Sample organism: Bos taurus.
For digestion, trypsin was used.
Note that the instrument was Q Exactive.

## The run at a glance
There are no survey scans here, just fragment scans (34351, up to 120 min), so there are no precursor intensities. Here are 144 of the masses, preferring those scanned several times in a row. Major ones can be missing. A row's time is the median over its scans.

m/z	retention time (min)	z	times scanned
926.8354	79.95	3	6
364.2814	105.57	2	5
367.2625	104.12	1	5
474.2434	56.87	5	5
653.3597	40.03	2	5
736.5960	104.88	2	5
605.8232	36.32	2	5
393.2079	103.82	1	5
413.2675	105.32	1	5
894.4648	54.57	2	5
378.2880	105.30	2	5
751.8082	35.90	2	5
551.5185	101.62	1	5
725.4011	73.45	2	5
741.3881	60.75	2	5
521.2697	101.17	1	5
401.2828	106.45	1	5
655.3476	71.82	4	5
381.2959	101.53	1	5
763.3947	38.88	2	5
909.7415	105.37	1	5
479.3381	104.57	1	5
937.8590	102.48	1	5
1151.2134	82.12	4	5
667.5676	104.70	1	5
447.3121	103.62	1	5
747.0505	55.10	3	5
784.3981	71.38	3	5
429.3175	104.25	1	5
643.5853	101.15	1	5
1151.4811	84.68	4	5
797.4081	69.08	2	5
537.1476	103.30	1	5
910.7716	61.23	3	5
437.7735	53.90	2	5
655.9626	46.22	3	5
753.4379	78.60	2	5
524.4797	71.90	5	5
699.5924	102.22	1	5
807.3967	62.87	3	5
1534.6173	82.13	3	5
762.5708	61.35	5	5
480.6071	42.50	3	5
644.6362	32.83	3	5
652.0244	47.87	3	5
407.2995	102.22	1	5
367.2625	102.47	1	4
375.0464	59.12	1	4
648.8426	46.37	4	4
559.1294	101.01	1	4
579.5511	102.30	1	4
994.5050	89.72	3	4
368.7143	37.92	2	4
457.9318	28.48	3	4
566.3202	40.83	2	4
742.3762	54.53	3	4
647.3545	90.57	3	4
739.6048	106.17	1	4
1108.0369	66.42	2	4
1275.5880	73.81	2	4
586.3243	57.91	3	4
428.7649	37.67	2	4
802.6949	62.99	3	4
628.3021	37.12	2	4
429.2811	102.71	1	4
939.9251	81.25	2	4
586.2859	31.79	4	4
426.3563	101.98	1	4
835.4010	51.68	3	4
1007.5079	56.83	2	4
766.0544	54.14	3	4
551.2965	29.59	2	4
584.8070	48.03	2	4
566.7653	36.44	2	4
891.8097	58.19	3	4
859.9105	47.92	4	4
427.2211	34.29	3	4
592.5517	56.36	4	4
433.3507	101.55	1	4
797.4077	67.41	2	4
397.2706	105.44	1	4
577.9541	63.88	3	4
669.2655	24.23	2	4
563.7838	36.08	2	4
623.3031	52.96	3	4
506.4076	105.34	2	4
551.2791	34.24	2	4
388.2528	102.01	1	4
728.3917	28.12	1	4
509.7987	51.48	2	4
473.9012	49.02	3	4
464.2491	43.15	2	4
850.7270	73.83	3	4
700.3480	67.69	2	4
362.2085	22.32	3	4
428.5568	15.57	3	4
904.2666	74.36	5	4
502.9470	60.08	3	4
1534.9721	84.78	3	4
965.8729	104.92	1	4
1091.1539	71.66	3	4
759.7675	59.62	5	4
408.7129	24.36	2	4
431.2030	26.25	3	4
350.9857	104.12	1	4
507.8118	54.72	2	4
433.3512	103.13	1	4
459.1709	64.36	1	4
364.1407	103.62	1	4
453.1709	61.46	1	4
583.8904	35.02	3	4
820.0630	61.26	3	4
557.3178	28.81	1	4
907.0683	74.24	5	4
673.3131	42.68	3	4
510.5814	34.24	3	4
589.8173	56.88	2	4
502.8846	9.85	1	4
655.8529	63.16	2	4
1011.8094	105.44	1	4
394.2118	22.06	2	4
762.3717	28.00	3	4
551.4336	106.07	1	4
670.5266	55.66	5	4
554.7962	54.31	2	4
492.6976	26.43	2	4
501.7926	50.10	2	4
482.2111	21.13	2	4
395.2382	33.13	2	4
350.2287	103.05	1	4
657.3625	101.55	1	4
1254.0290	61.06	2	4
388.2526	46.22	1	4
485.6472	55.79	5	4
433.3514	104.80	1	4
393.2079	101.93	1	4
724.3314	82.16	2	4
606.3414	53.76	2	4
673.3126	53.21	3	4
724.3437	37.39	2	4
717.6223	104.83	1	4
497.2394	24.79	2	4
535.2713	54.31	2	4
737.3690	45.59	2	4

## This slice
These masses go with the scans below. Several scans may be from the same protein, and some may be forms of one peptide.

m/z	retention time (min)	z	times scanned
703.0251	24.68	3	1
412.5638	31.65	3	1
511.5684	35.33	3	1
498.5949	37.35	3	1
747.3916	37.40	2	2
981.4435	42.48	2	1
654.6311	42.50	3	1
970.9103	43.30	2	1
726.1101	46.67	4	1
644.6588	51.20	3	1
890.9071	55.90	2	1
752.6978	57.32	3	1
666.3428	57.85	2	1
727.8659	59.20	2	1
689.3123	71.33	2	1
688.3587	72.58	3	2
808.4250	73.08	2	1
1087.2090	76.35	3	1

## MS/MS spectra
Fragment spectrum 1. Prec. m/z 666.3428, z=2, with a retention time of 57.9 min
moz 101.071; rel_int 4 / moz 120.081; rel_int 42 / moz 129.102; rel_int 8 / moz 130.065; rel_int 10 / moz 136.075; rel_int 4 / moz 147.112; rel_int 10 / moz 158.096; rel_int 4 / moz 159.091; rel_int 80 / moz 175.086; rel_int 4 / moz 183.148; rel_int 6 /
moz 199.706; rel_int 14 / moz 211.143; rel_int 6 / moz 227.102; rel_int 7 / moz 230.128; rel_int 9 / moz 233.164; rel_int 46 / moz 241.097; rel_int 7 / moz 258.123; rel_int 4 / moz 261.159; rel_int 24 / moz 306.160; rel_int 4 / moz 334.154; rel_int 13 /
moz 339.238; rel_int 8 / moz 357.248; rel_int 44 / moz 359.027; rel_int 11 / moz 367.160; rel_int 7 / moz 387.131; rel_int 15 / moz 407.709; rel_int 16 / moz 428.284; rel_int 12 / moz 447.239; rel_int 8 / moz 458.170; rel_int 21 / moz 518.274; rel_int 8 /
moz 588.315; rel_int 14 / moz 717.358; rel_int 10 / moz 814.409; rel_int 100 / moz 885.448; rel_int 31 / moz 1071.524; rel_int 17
Leading candidate: IFWAPEC[Carbamidomethyl]APLK
Estimated confidence: 99%
Protein: Cofilin-1 (CFL1, Q5E9F7)
Identified fragments: 120.081 -> imm. F, 129.102 -> y1-H2O, 147.112 -> y1, 159.091 -> imm. W, 183.148 -> int(PL-CO), 211.143 -> int(PL), 227.102 -> int(PE), 230.128 -> int(WA-CO), 233.164 -> a2, 258.123 -> int(WA), 261.159 -> b2, 306.160 -> int(FW-CO), 334.154 -> int(FW), 339.238 -> y3-H2O, 357.248 -> y3, 387.131 -> int(PEC[Carbamidomethyl]), 407.709 -> y7^2+, 428.284 -> y4, 447.239 -> b3, 458.170 -> int(APEC[Carbamidomethyl]), 518.274 -> b4, 588.315 -> y5, 717.358 -> y6, 814.409 -> y7, 885.448 -> y8, 1071.524 -> y9

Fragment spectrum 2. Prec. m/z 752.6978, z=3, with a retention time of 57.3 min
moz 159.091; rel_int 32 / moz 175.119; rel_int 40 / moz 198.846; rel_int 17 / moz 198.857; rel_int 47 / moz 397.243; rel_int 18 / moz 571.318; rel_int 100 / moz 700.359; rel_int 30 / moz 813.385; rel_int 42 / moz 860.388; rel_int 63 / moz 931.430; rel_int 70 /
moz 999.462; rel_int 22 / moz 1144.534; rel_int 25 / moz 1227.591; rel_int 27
Leading candidate: FSDVAHGVWIGGVAC[Carbamidomethyl]EPLADR
Estimated confidence: 90%
Protein: Plexin D1 (PLXND1, F1N4C5)
Identified fragments: 159.091 -> imm. W, 175.119 -> y1, 571.318 -> y5, 700.359 -> y6, 813.385 -> b8, 860.388 -> y7, 931.430 -> y8, 999.462 -> b9, 1144.534 -> y11

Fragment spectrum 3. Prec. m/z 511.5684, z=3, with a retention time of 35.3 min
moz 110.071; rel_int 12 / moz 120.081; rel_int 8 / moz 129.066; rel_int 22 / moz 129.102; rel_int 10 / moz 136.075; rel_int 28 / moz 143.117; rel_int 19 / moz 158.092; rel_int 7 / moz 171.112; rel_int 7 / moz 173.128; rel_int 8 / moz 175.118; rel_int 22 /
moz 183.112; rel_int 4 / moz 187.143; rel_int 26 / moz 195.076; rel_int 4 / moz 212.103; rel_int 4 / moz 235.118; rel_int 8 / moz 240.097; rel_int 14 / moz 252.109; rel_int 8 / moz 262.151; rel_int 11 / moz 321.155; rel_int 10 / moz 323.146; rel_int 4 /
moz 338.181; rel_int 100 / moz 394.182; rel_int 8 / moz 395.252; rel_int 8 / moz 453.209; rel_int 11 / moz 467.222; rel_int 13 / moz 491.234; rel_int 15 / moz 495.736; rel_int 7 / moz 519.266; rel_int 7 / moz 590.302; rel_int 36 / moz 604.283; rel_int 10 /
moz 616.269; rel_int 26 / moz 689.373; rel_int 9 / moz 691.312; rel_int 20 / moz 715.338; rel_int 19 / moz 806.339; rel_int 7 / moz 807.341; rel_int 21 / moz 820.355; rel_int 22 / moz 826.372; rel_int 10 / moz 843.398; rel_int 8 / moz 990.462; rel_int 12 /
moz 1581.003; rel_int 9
Leading candidate: EQDGLGLESHEYR
Estimated confidence: 99%
Protein: Plexin D1 (PLXND1, F1N4C5)
Identified fragments: 110.071 -> imm. H, 136.075 -> imm. Y, 143.117 -> int(GL-CO), 158.092 -> y1-NH3, 171.112 -> int(GL), 175.118 -> y1, 240.097 -> b2-H2O, 321.155 -> y2-NH3, 338.181 -> y2, 467.222 -> y3, 495.736 -> y8^2+, 604.283 -> y4, 691.312 -> y5, 820.355 -> y6, 990.462 -> y8

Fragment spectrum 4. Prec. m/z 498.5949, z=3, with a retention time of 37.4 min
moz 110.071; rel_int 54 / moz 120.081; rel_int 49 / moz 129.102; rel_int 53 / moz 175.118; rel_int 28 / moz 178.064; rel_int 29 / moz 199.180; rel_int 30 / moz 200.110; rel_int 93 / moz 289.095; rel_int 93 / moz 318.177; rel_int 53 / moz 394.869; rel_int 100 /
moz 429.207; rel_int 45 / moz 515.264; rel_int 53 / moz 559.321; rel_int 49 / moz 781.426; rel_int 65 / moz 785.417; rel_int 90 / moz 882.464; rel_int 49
Leading candidate: ILC[Carbamidomethyl]QPPPEIQNGK
Estimated confidence: 90%
Protein: Membrane cofactor protein (CD46, Q6VE48)
Identified fragments: 129.102 -> y1-H2O, 199.180 -> a2, 318.177 -> y3, 429.207 -> y4-NH3, 515.264 -> b4, 559.321 -> y5, 785.417 -> y7, 882.464 -> y8

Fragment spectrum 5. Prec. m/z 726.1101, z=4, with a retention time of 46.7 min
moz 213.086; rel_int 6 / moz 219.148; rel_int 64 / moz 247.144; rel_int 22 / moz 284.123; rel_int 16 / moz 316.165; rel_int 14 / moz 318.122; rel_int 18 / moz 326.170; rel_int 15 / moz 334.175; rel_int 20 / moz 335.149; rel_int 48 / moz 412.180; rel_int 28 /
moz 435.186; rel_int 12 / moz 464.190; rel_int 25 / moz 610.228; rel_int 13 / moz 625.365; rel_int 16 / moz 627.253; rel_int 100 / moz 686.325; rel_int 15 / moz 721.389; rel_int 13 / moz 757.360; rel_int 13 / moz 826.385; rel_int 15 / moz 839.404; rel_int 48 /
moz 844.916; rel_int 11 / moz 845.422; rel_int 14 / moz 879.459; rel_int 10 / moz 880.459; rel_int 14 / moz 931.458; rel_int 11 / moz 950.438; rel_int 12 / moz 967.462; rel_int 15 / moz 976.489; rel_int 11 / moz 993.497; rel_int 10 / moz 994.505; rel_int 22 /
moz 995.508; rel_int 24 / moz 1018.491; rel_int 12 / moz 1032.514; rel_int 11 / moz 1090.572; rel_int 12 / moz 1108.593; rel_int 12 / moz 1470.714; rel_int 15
Leading candidate: FVSMKPQGTLKPSYSPGEQIVYEC[Carbamidomethyl]R
Estimated confidence: 90%
Protein: a variant or close relative of Membrane cofactor protein (CD46, Q6VE48)
Identified fragments: 219.148 -> a2, 247.144 -> b2, 284.123 -> int(PGE), 316.165 -> b3-H2O, 318.122 -> y2-NH3, 334.175 -> b3, 335.149 -> y2, 412.180 -> int(PGEQ), 435.186 -> int(PSYS), 464.190 -> y3, 610.228 -> y4-NH3, 625.365 -> int(PQGTLK), 627.253 -> y4, 839.404 -> y6, 950.438 -> y7-NH3, 967.462 -> y7, 976.489 -> b9

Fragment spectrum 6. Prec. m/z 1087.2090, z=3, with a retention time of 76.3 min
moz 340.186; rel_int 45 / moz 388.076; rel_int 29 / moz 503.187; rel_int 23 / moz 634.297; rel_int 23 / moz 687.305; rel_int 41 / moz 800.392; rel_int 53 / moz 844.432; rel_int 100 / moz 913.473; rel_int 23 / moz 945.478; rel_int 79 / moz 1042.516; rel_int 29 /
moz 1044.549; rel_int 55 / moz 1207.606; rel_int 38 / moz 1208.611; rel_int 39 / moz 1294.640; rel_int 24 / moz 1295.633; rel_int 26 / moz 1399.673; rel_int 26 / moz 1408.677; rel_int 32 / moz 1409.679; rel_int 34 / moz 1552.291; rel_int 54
Leading candidate: YSHDIALLELDEPLELNSYVTPIC[Carbamidomethyl]IADR
Estimated confidence: 90%
Protein: Coagulation factor IX (F9, P00741)
Identified fragments: 340.186 -> int(EPL), 503.187 -> b4, 634.297 -> y5, 687.305 -> b6, 800.392 -> b7, 844.432 -> y7, 913.473 -> b8, 945.478 -> y8, 1042.516 -> b9, 1044.549 -> y9, 1207.606 -> y10, 1208.611 -> y10 M+1, 1294.640 -> y11, 1295.633 -> y11 M+1, 1399.673 -> b12, 1408.677 -> y12, 1409.679 -> y12 M+1

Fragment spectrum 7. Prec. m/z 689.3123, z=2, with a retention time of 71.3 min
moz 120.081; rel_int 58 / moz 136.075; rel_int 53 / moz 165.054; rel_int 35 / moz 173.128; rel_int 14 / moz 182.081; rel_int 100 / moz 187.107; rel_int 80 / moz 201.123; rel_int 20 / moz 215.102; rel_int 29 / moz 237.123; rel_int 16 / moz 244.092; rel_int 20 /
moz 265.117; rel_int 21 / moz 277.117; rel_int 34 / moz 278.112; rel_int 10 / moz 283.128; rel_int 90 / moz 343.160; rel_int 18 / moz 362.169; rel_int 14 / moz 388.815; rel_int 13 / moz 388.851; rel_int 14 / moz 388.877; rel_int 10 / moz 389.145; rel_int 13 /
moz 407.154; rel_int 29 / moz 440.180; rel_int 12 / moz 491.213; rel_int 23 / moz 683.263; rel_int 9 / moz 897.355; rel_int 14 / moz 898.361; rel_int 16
Leading candidate: DVFEYNEVVTY
Estimated confidence: 99%
Protein: Membrane cofactor protein (CD46, Q6VE48)
Identified fragments: 120.081 -> imm. F, 136.075 -> imm. Y, 173.128 -> int(VT-CO), 182.081 -> y1, 187.107 -> a2, 201.123 -> int(VT), 215.102 -> b2, 244.092 -> int(NE), 265.117 -> y2-H2O, 277.117 -> int(FE), 278.112 -> int(YN), 283.128 -> y2, 343.160 -> int(NEV), 362.169 -> b3, 389.145 -> int(EYN-H2O), 407.154 -> int(EYN), 440.180 -> int(FEY), 491.213 -> b4, 897.355 -> b7

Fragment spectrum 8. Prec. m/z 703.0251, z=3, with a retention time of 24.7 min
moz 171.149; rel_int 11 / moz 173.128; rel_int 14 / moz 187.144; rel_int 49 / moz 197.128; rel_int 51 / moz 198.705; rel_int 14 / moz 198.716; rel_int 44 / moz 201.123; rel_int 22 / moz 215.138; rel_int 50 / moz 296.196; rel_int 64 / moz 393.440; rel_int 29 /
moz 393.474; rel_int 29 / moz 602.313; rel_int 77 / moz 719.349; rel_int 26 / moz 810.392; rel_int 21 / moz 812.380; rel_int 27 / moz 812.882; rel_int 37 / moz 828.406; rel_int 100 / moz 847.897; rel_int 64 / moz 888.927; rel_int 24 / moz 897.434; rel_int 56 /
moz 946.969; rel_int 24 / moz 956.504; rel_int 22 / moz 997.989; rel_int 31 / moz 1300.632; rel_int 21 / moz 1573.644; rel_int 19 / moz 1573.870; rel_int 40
Leading candidate: ITVVAGEHNTEKPEPTEQK
Estimated confidence: 99%
Protein: Coagulation factor IX (F9, P00741)
Identified fragments: 173.128 -> int(TV-CO), 187.144 -> a2, 197.128 -> b2-H2O, 201.123 -> int(TV), 215.138 -> b2, 296.196 -> b3-H2O, 602.313 -> y5, 719.349 -> y12^2+, 810.392 -> y7-H2O, 812.380 -> y14^2+, 812.882 -> y14^2+ M+1, 828.406 -> y7, 847.897 -> y15^2+, 888.927 -> y16-NH3^2+, 897.434 -> y16^2+, 946.969 -> y17^2+, 956.504 -> y8, 1300.632 -> y11

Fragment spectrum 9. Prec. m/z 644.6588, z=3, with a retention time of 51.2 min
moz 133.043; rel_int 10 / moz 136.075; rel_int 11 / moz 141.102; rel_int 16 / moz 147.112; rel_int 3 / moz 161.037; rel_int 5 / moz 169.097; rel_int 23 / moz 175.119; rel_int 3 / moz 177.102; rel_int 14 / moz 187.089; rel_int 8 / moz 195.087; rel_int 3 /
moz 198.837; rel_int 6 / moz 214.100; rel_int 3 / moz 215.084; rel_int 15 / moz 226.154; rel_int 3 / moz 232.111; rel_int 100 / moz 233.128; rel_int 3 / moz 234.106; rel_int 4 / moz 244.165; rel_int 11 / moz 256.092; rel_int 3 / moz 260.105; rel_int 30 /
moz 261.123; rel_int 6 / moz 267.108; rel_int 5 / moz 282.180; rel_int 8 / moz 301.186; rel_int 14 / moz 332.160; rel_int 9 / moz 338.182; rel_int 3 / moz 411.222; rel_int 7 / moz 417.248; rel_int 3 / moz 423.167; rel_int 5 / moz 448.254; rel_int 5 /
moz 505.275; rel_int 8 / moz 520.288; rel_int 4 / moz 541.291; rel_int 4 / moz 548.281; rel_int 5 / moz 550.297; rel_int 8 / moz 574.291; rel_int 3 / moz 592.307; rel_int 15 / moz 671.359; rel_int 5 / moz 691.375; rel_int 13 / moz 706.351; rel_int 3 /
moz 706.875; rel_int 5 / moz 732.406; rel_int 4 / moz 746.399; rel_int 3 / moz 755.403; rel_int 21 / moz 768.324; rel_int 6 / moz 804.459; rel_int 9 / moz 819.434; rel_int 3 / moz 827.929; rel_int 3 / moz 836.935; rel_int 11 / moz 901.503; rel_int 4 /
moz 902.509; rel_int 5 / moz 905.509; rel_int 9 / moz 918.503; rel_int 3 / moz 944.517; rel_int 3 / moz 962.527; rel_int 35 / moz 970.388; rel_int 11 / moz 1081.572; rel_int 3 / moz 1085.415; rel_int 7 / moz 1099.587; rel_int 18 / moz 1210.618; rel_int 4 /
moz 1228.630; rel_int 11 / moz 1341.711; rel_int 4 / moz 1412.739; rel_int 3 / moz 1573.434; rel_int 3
Leading candidate: C[Carbamidomethyl]VYPAIEHGTIVSGFGPK
Estimated confidence: 99%
Protein: Membrane cofactor protein (CD46, Q6VE48)
Identified fragments: 133.043 -> a1, 136.075 -> imm. Y, 141.102 -> int(PA-CO), 147.112 -> y1, 169.097 -> int(PA), 195.087 -> int(HG), 226.154 -> y2-H2O, 232.111 -> a2, 233.128 -> int(YP-CO), 244.165 -> y2, 260.105 -> b2, 261.123 -> int(YP), 267.108 -> int(EH), 282.180 -> int(PAI), 301.186 -> y3, 332.160 -> int(YPA), 411.222 -> int(PAIE), 423.167 -> b3, 448.254 -> y4, 505.275 -> y5, 541.291 -> y11-H2O^2+, 548.281 -> int(PAIEH), 550.297 -> y11^2+, 574.291 -> y6-H2O, 592.307 -> y6, 671.359 -> y13^2+, 691.375 -> y7, 706.875 -> y14^2+, 746.399 -> y15-H2O^2+, 755.403 -> y15^2+, 804.459 -> y8, 827.929 -> y16-H2O^2+, 836.935 -> y16^2+, 905.509 -> y9, 944.517 -> y10-H2O, 962.527 -> y10, 1081.572 -> y11-H2O, 1099.587 -> y11, 1210.618 -> y12-H2O, 1228.630 -> y12, 1341.711 -> y13, 1412.739 -> y14

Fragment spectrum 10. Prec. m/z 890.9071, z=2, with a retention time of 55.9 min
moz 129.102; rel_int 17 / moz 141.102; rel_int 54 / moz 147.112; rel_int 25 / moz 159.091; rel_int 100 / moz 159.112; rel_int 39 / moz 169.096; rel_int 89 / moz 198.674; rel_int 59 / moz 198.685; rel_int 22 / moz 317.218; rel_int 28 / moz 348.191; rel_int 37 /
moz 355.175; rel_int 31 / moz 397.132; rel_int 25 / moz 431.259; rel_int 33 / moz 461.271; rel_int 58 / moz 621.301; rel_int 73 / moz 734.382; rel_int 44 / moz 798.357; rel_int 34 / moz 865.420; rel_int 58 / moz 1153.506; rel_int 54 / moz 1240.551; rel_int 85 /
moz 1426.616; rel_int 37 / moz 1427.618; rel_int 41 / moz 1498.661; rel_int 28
Leading candidate: none found

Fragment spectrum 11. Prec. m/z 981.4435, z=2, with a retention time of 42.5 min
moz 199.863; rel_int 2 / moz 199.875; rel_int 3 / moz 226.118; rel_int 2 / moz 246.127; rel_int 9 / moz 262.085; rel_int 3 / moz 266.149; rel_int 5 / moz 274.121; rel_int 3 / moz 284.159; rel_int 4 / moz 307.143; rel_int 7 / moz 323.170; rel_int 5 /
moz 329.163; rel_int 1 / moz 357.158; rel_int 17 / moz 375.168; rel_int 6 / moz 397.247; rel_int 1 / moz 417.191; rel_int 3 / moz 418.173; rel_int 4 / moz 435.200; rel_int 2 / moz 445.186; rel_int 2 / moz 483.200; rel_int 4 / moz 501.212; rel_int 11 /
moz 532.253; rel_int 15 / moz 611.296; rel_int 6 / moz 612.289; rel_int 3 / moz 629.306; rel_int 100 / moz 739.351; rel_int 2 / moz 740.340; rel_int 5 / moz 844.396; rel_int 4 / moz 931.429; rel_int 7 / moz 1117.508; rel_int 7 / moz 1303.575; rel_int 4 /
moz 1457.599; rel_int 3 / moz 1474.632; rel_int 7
Leading candidate: LTC[Carbamidomethyl]IGNGEWSSQPPQC[Carbamidomethyl]K
Estimated confidence: 99%
Protein: Membrane cofactor protein (CD46, Q6VE48)
Identified fragments: 226.118 -> int(QP), 246.127 -> int(C[Carbamidomethyl]I-CO), 262.085 -> int(TC[Carbamidomethyl]), 274.121 -> int(C[Carbamidomethyl]I), 307.143 -> y2, 323.170 -> int(QPP), 357.158 -> b3-H2O, 375.168 -> b3, 417.191 -> y3-H2O, 418.173 -> y3-NH3, 435.200 -> y3, 445.186 -> int(C[Carbamidomethyl]IGN), 483.200 -> int(PPQC[Carbamidomethyl]), 532.253 -> y4, 629.306 -> y5, 740.340 -> y6-NH3, 844.396 -> y7, 931.429 -> y8, 1117.508 -> y9, 1303.575 -> y11, 1457.599 -> y13-NH3, 1474.632 -> y13

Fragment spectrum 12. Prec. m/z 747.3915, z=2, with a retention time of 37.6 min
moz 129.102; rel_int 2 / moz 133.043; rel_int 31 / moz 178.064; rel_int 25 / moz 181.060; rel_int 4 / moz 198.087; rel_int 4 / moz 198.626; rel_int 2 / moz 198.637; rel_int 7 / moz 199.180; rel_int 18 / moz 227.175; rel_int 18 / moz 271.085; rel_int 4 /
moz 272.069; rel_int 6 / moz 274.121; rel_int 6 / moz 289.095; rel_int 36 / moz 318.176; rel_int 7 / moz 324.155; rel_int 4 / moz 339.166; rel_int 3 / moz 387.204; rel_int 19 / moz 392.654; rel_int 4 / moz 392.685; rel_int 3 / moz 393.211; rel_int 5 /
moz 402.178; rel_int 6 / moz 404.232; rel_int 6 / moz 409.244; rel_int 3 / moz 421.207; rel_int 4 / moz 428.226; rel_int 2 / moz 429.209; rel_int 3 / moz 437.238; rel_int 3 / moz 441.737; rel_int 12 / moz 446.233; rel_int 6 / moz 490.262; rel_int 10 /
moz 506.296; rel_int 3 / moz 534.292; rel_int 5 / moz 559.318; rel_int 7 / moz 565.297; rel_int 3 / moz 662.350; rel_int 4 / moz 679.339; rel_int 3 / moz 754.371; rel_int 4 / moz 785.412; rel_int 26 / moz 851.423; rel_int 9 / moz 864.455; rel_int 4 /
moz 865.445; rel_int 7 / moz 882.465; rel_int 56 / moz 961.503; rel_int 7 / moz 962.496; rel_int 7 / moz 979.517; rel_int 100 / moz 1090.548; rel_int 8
Same neutral mass as scan 4, at another charge and at about the same time. The peaks in common include scan 4's y3, y5, y7 and y8.
Leading candidate: ILC[Carbamidomethyl]QPPPEIQNGK
Estimated confidence: 99%
Protein: Membrane cofactor protein (CD46, Q6VE48)
Identified fragments: 129.102 -> y1-H2O, 133.043 -> imm. C(cam), 199.180 -> a2, 227.175 -> b2, 274.121 -> int(LC[Carbamidomethyl]), 289.095 -> int(C[Carbamidomethyl]Q), 318.176 -> y3, 324.155 -> int(PPE), 387.204 -> b3, 393.211 -> y7^2+, 402.178 -> int(LC[Carbamidomethyl]Q), 421.207 -> int(PPPE), 428.226 -> y4-H2O, 429.209 -> y4-NH3, 437.238 -> int(PPEI), 441.737 -> y8^2+, 446.233 -> y4, 490.262 -> y9^2+, 534.292 -> int(PPPEI), 559.318 -> y5, 565.297 -> int(PPEIQ), 662.350 -> int(PPPEIQ), 679.339 -> int(PPEIQN), 785.412 -> y7, 864.455 -> y8-H2O, 865.445 -> y8-NH3, 882.465 -> y8, 961.503 -> y9-H2O, 962.496 -> y9-NH3, 979.517 -> y9, 1090.548 -> y10-NH3

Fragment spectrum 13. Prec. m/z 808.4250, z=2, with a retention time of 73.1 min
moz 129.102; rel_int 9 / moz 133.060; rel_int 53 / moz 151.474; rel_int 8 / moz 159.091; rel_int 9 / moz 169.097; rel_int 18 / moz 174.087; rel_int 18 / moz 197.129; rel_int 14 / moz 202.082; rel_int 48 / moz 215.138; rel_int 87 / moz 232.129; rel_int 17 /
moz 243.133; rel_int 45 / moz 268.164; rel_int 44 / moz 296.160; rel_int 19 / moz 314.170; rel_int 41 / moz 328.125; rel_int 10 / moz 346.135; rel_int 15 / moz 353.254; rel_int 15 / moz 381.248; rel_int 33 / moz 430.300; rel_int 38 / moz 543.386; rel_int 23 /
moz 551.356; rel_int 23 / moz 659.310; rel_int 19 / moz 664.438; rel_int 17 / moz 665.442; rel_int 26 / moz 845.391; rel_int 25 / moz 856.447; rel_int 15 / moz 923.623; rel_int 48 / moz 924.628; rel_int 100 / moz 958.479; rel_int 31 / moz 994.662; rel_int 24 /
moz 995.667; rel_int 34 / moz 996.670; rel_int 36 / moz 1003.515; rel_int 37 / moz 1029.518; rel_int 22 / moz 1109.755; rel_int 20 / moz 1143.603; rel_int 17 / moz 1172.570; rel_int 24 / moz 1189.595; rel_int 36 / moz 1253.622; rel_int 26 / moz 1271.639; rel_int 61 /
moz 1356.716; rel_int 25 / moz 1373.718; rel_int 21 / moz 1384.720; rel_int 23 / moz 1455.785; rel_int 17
Leading candidate: EIALWFRPEELVN
Estimated confidence: 99%
Protein: Nucleoside diphosphate kinase A 2 (NME1-2, P52175)
Identified fragments: 133.060 -> y1, 159.091 -> imm. W, 215.138 -> a2, 232.129 -> y2, 243.133 -> b2, 296.160 -> b3-H2O, 314.170 -> b3, 856.447 -> y7, 1003.515 -> y8, 1172.570 -> y9-NH3, 1189.595 -> y9, 1253.622 -> b10-H2O, 1271.639 -> b10, 1373.718 -> y11, 1384.720 -> b11

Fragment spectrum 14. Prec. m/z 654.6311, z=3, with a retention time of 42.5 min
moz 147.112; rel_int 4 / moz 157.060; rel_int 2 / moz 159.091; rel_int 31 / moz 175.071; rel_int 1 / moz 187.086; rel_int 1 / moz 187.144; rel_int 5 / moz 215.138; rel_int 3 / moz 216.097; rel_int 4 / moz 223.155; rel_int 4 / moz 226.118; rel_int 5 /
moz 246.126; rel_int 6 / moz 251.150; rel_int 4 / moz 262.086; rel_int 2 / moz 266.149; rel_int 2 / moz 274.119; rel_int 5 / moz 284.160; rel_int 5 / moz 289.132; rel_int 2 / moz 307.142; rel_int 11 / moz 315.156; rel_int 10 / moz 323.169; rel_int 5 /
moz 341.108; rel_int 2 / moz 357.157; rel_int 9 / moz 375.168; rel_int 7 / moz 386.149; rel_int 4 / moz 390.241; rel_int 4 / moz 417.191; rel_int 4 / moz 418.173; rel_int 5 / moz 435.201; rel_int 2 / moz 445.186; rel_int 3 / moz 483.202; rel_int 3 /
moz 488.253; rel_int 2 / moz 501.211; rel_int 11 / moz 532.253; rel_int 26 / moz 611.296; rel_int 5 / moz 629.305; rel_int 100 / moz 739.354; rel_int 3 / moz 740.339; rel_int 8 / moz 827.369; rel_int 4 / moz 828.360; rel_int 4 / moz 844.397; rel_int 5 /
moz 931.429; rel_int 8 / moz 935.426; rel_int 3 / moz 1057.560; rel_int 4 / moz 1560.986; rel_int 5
The same neutral mass as scan 11, at another charge and at about the same time. Shared peaks include scan 11's b3, y2, y3, y4, y5, y7 and y8.
Leading candidate: LTC[Carbamidomethyl]IGNGEWSSQPPQC[Carbamidomethyl]K
Estimated confidence: 99%
Protein: Membrane cofactor protein (CD46, Q6VE48)
Identified fragments: 147.112 -> y1, 157.060 -> int(SS-H2O), 159.091 -> imm. W, 175.071 -> int(SS), 187.144 -> a2, 215.138 -> b2, 216.097 -> int(SQ), 226.118 -> int(QP), 246.126 -> int(C[Carbamidomethyl]I-CO), 262.086 -> int(TC[Carbamidomethyl]), 274.119 -> int(C[Carbamidomethyl]I), 289.132 -> y2-H2O, 307.142 -> y2, 315.156 -> y5^2+, 323.169 -> int(QPP), 357.157 -> b3-H2O, 375.168 -> b3, 386.149 -> int(PQC[Carbamidomethyl]), 417.191 -> y3-H2O, 418.173 -> y3-NH3, 435.201 -> y3, 445.186 -> int(C[Carbamidomethyl]IGN), 483.202 -> int(PPQC[Carbamidomethyl]), 488.253 -> b4, 532.253 -> y4, 629.305 -> y5, 740.339 -> y6-NH3, 827.369 -> b8-H2O, 828.360 -> b8-NH3, 844.397 -> y7, 931.429 -> y8

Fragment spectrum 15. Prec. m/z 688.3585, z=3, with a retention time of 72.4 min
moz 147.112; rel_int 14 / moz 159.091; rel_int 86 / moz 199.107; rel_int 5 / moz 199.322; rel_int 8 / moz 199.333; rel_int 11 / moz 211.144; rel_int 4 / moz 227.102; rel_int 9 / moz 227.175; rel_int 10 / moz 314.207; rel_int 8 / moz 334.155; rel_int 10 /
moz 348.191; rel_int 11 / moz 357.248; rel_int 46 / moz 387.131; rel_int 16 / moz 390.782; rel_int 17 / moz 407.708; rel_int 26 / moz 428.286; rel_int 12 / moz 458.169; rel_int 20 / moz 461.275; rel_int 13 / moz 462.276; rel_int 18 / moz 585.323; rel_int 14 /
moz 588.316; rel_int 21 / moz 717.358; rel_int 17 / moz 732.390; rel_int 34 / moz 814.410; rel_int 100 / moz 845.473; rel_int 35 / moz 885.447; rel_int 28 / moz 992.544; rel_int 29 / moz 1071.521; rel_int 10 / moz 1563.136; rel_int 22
Relative to scan 1, this peptide measures about 731.38 Da heavier. The peaks in common include that scan's y3, y4, y5, y6, y7, y7^2+, y8 and y9. Moved by the same mass: that scan's b2 to 992.544 (b8 here).
Leading candidate: KEDLVFIFWAPEC[Carbamidomethyl]APLK
Estimated confidence: 99%
Protein: Cofilin-1 (CFL1, Q5E9F7)
Identified fragments: 147.112 -> y1, 159.091 -> imm. W, 199.107 -> int(PE-CO), 211.144 -> int(PL), 227.102 -> int(PE), 334.155 -> int(FW), 357.248 -> y3, 387.131 -> int(PEC[Carbamidomethyl]), 407.708 -> y7^2+, 428.286 -> y4, 458.169 -> int(APEC[Carbamidomethyl]), 585.323 -> b5, 588.316 -> y5, 717.358 -> y6, 732.390 -> b6, 814.410 -> y7, 845.473 -> b7, 885.447 -> y8, 992.544 -> b8, 1071.521 -> y9

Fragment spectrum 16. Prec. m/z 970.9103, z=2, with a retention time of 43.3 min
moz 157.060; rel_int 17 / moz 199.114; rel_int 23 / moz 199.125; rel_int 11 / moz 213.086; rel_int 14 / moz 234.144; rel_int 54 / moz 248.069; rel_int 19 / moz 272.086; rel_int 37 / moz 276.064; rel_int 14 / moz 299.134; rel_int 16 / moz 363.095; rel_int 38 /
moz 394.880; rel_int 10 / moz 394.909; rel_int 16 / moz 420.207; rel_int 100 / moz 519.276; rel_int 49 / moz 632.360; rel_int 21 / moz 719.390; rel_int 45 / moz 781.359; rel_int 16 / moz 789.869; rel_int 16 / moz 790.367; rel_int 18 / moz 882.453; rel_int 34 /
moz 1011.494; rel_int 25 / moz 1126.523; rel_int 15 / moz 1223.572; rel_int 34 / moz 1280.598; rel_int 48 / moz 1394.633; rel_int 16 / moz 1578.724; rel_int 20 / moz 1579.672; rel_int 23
Leading candidate: SC[Carbamidomethyl]DPSNGPDEYSLVGESK
Estimated confidence: 99%
Protein: Membrane cofactor protein (CD46, Q6VE48)
Identified fragments: 213.086 -> int(DP), 234.144 -> y2, 248.069 -> b2, 276.064 -> int(C[Carbamidomethyl]D), 299.134 -> int(PSN), 363.095 -> b3, 420.207 -> y4, 519.276 -> y5, 632.360 -> y6, 719.390 -> y7, 781.359 -> y15-NH3^2+, 789.869 -> y15^2+, 790.367 -> y15^2+ M+1, 882.453 -> y8, 1011.494 -> y9, 1126.523 -> y10, 1223.572 -> y11, 1280.598 -> y12, 1394.633 -> y13, 1578.724 -> y15

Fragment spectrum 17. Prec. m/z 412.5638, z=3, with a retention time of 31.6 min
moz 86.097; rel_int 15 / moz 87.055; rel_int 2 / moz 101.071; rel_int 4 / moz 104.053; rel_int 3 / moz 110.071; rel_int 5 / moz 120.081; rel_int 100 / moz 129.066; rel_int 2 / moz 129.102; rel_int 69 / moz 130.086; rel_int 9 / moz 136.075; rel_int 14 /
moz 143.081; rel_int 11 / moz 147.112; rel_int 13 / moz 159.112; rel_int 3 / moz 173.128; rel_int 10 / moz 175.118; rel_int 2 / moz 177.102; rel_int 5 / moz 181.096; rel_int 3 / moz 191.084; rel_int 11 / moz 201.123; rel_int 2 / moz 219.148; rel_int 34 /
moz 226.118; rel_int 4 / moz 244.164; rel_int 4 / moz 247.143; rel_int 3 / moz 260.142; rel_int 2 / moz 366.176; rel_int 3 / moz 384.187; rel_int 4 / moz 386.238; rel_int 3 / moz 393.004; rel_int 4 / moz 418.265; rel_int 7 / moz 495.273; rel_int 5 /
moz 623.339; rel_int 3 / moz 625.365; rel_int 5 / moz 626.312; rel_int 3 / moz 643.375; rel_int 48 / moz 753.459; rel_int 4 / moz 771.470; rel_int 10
Leading candidate: FVSMKPQGTLK
Estimated confidence: 99%
Protein: Membrane cofactor protein (CD46, Q6VE48)
Identified fragments: 86.097 -> imm. L/I, 101.071 -> imm. Q, 104.053 -> imm. M, 120.081 -> imm. F, 129.102 -> y1-H2O, 130.086 -> y1-NH3, 147.112 -> y1, 201.123 -> y4-NH3^2+, 219.148 -> a2, 226.118 -> int(PQ), 247.143 -> b2, 260.142 -> int(MK), 384.187 -> int(PQGT), 386.238 -> y7^2+, 418.265 -> y4, 495.273 -> y9^2+, 625.365 -> y6-H2O, 643.375 -> y6, 753.459 -> y7-H2O, 771.470 -> y7

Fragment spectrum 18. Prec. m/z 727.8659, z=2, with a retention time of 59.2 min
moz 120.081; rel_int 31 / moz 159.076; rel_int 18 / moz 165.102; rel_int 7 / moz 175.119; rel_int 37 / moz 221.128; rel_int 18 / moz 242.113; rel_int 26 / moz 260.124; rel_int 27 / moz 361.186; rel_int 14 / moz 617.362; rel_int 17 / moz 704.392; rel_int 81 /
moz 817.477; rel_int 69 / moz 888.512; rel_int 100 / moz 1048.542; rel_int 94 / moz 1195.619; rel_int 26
Leading candidate: TGTFC[Carbamidomethyl]ALSTVLER
Estimated confidence: 99%
Protein: protein-tyrosine-phosphatase (PTPRA, E1BPA0)
Identified fragments: 120.081 -> imm. F, 159.076 -> b2, 175.119 -> y1, 242.113 -> b3-H2O, 260.124 -> b3, 617.362 -> y5, 704.392 -> y6, 817.477 -> y7, 888.512 -> y8, 1048.542 -> y9, 1195.619 -> y10

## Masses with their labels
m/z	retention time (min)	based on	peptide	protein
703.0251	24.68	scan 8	ITVVAGEHNTEKPEPTEQK	F9
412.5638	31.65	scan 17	FVSMKPQGTLK	CD46
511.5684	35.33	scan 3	EQDGLGLESHEYR	PLXND1
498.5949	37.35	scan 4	ILC[Carbamidomethyl]QPPPEIQNGK	CD46
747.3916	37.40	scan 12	ILC[Carbamidomethyl]QPPPEIQNGK	CD46
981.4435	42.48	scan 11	LTC[Carbamidomethyl]IGNGEWSSQPPQC[Carbamidomethyl]K	CD46
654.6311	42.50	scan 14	LTC[Carbamidomethyl]IGNGEWSSQPPQC[Carbamidomethyl]K	CD46
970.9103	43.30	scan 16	SC[Carbamidomethyl]DPSNGPDEYSLVGESK	CD46
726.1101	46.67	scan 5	FVSMKPQGTLKPSYSPGEQIVYEC[Carbamidomethyl]R	a variant or close relative of CD46
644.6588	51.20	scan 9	C[Carbamidomethyl]VYPAIEHGTIVSGFGPK	CD46
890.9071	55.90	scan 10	unknown	-
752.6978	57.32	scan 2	FSDVAHGVWIGGVAC[Carbamidomethyl]EPLADR	PLXND1
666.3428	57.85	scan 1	IFWAPEC[Carbamidomethyl]APLK	CFL1
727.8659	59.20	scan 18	TGTFC[Carbamidomethyl]ALSTVLER	PTPRA
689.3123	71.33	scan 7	DVFEYNEVVTY	CD46
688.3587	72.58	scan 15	KEDLVFIFWAPEC[Carbamidomethyl]APLK	CFL1
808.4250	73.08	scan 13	EIALWFRPEELVN	NME1-2
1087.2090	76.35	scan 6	YSHDIALLELDEPLELNSYVTPIC[Carbamidomethyl]IADR	F9

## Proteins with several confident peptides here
- Scans 1 and 15: 2 peptides of Cofilin-1 (CFL1, Q5E9F7). These scans cover residues 96-112 of its 166 residues.
- Scans 2 and 3: 2 peptides of Plexin D1 (PLXND1, F1N4C5). These scans cover residues 926-946 and 1208-1220 of its 1931 residues.
- Scans 4, 5, 7, 9, 11, 12, 14, 16 and 17: 7 peptides of Membrane cofactor protein (CD46, Q6VE48) or of its close relatives.
- Scans 6 and 8: 2 peptides of Coagulation factor IX (F9, P00741). These scans cover residues 276-294 and 313-340 of its 462 residues.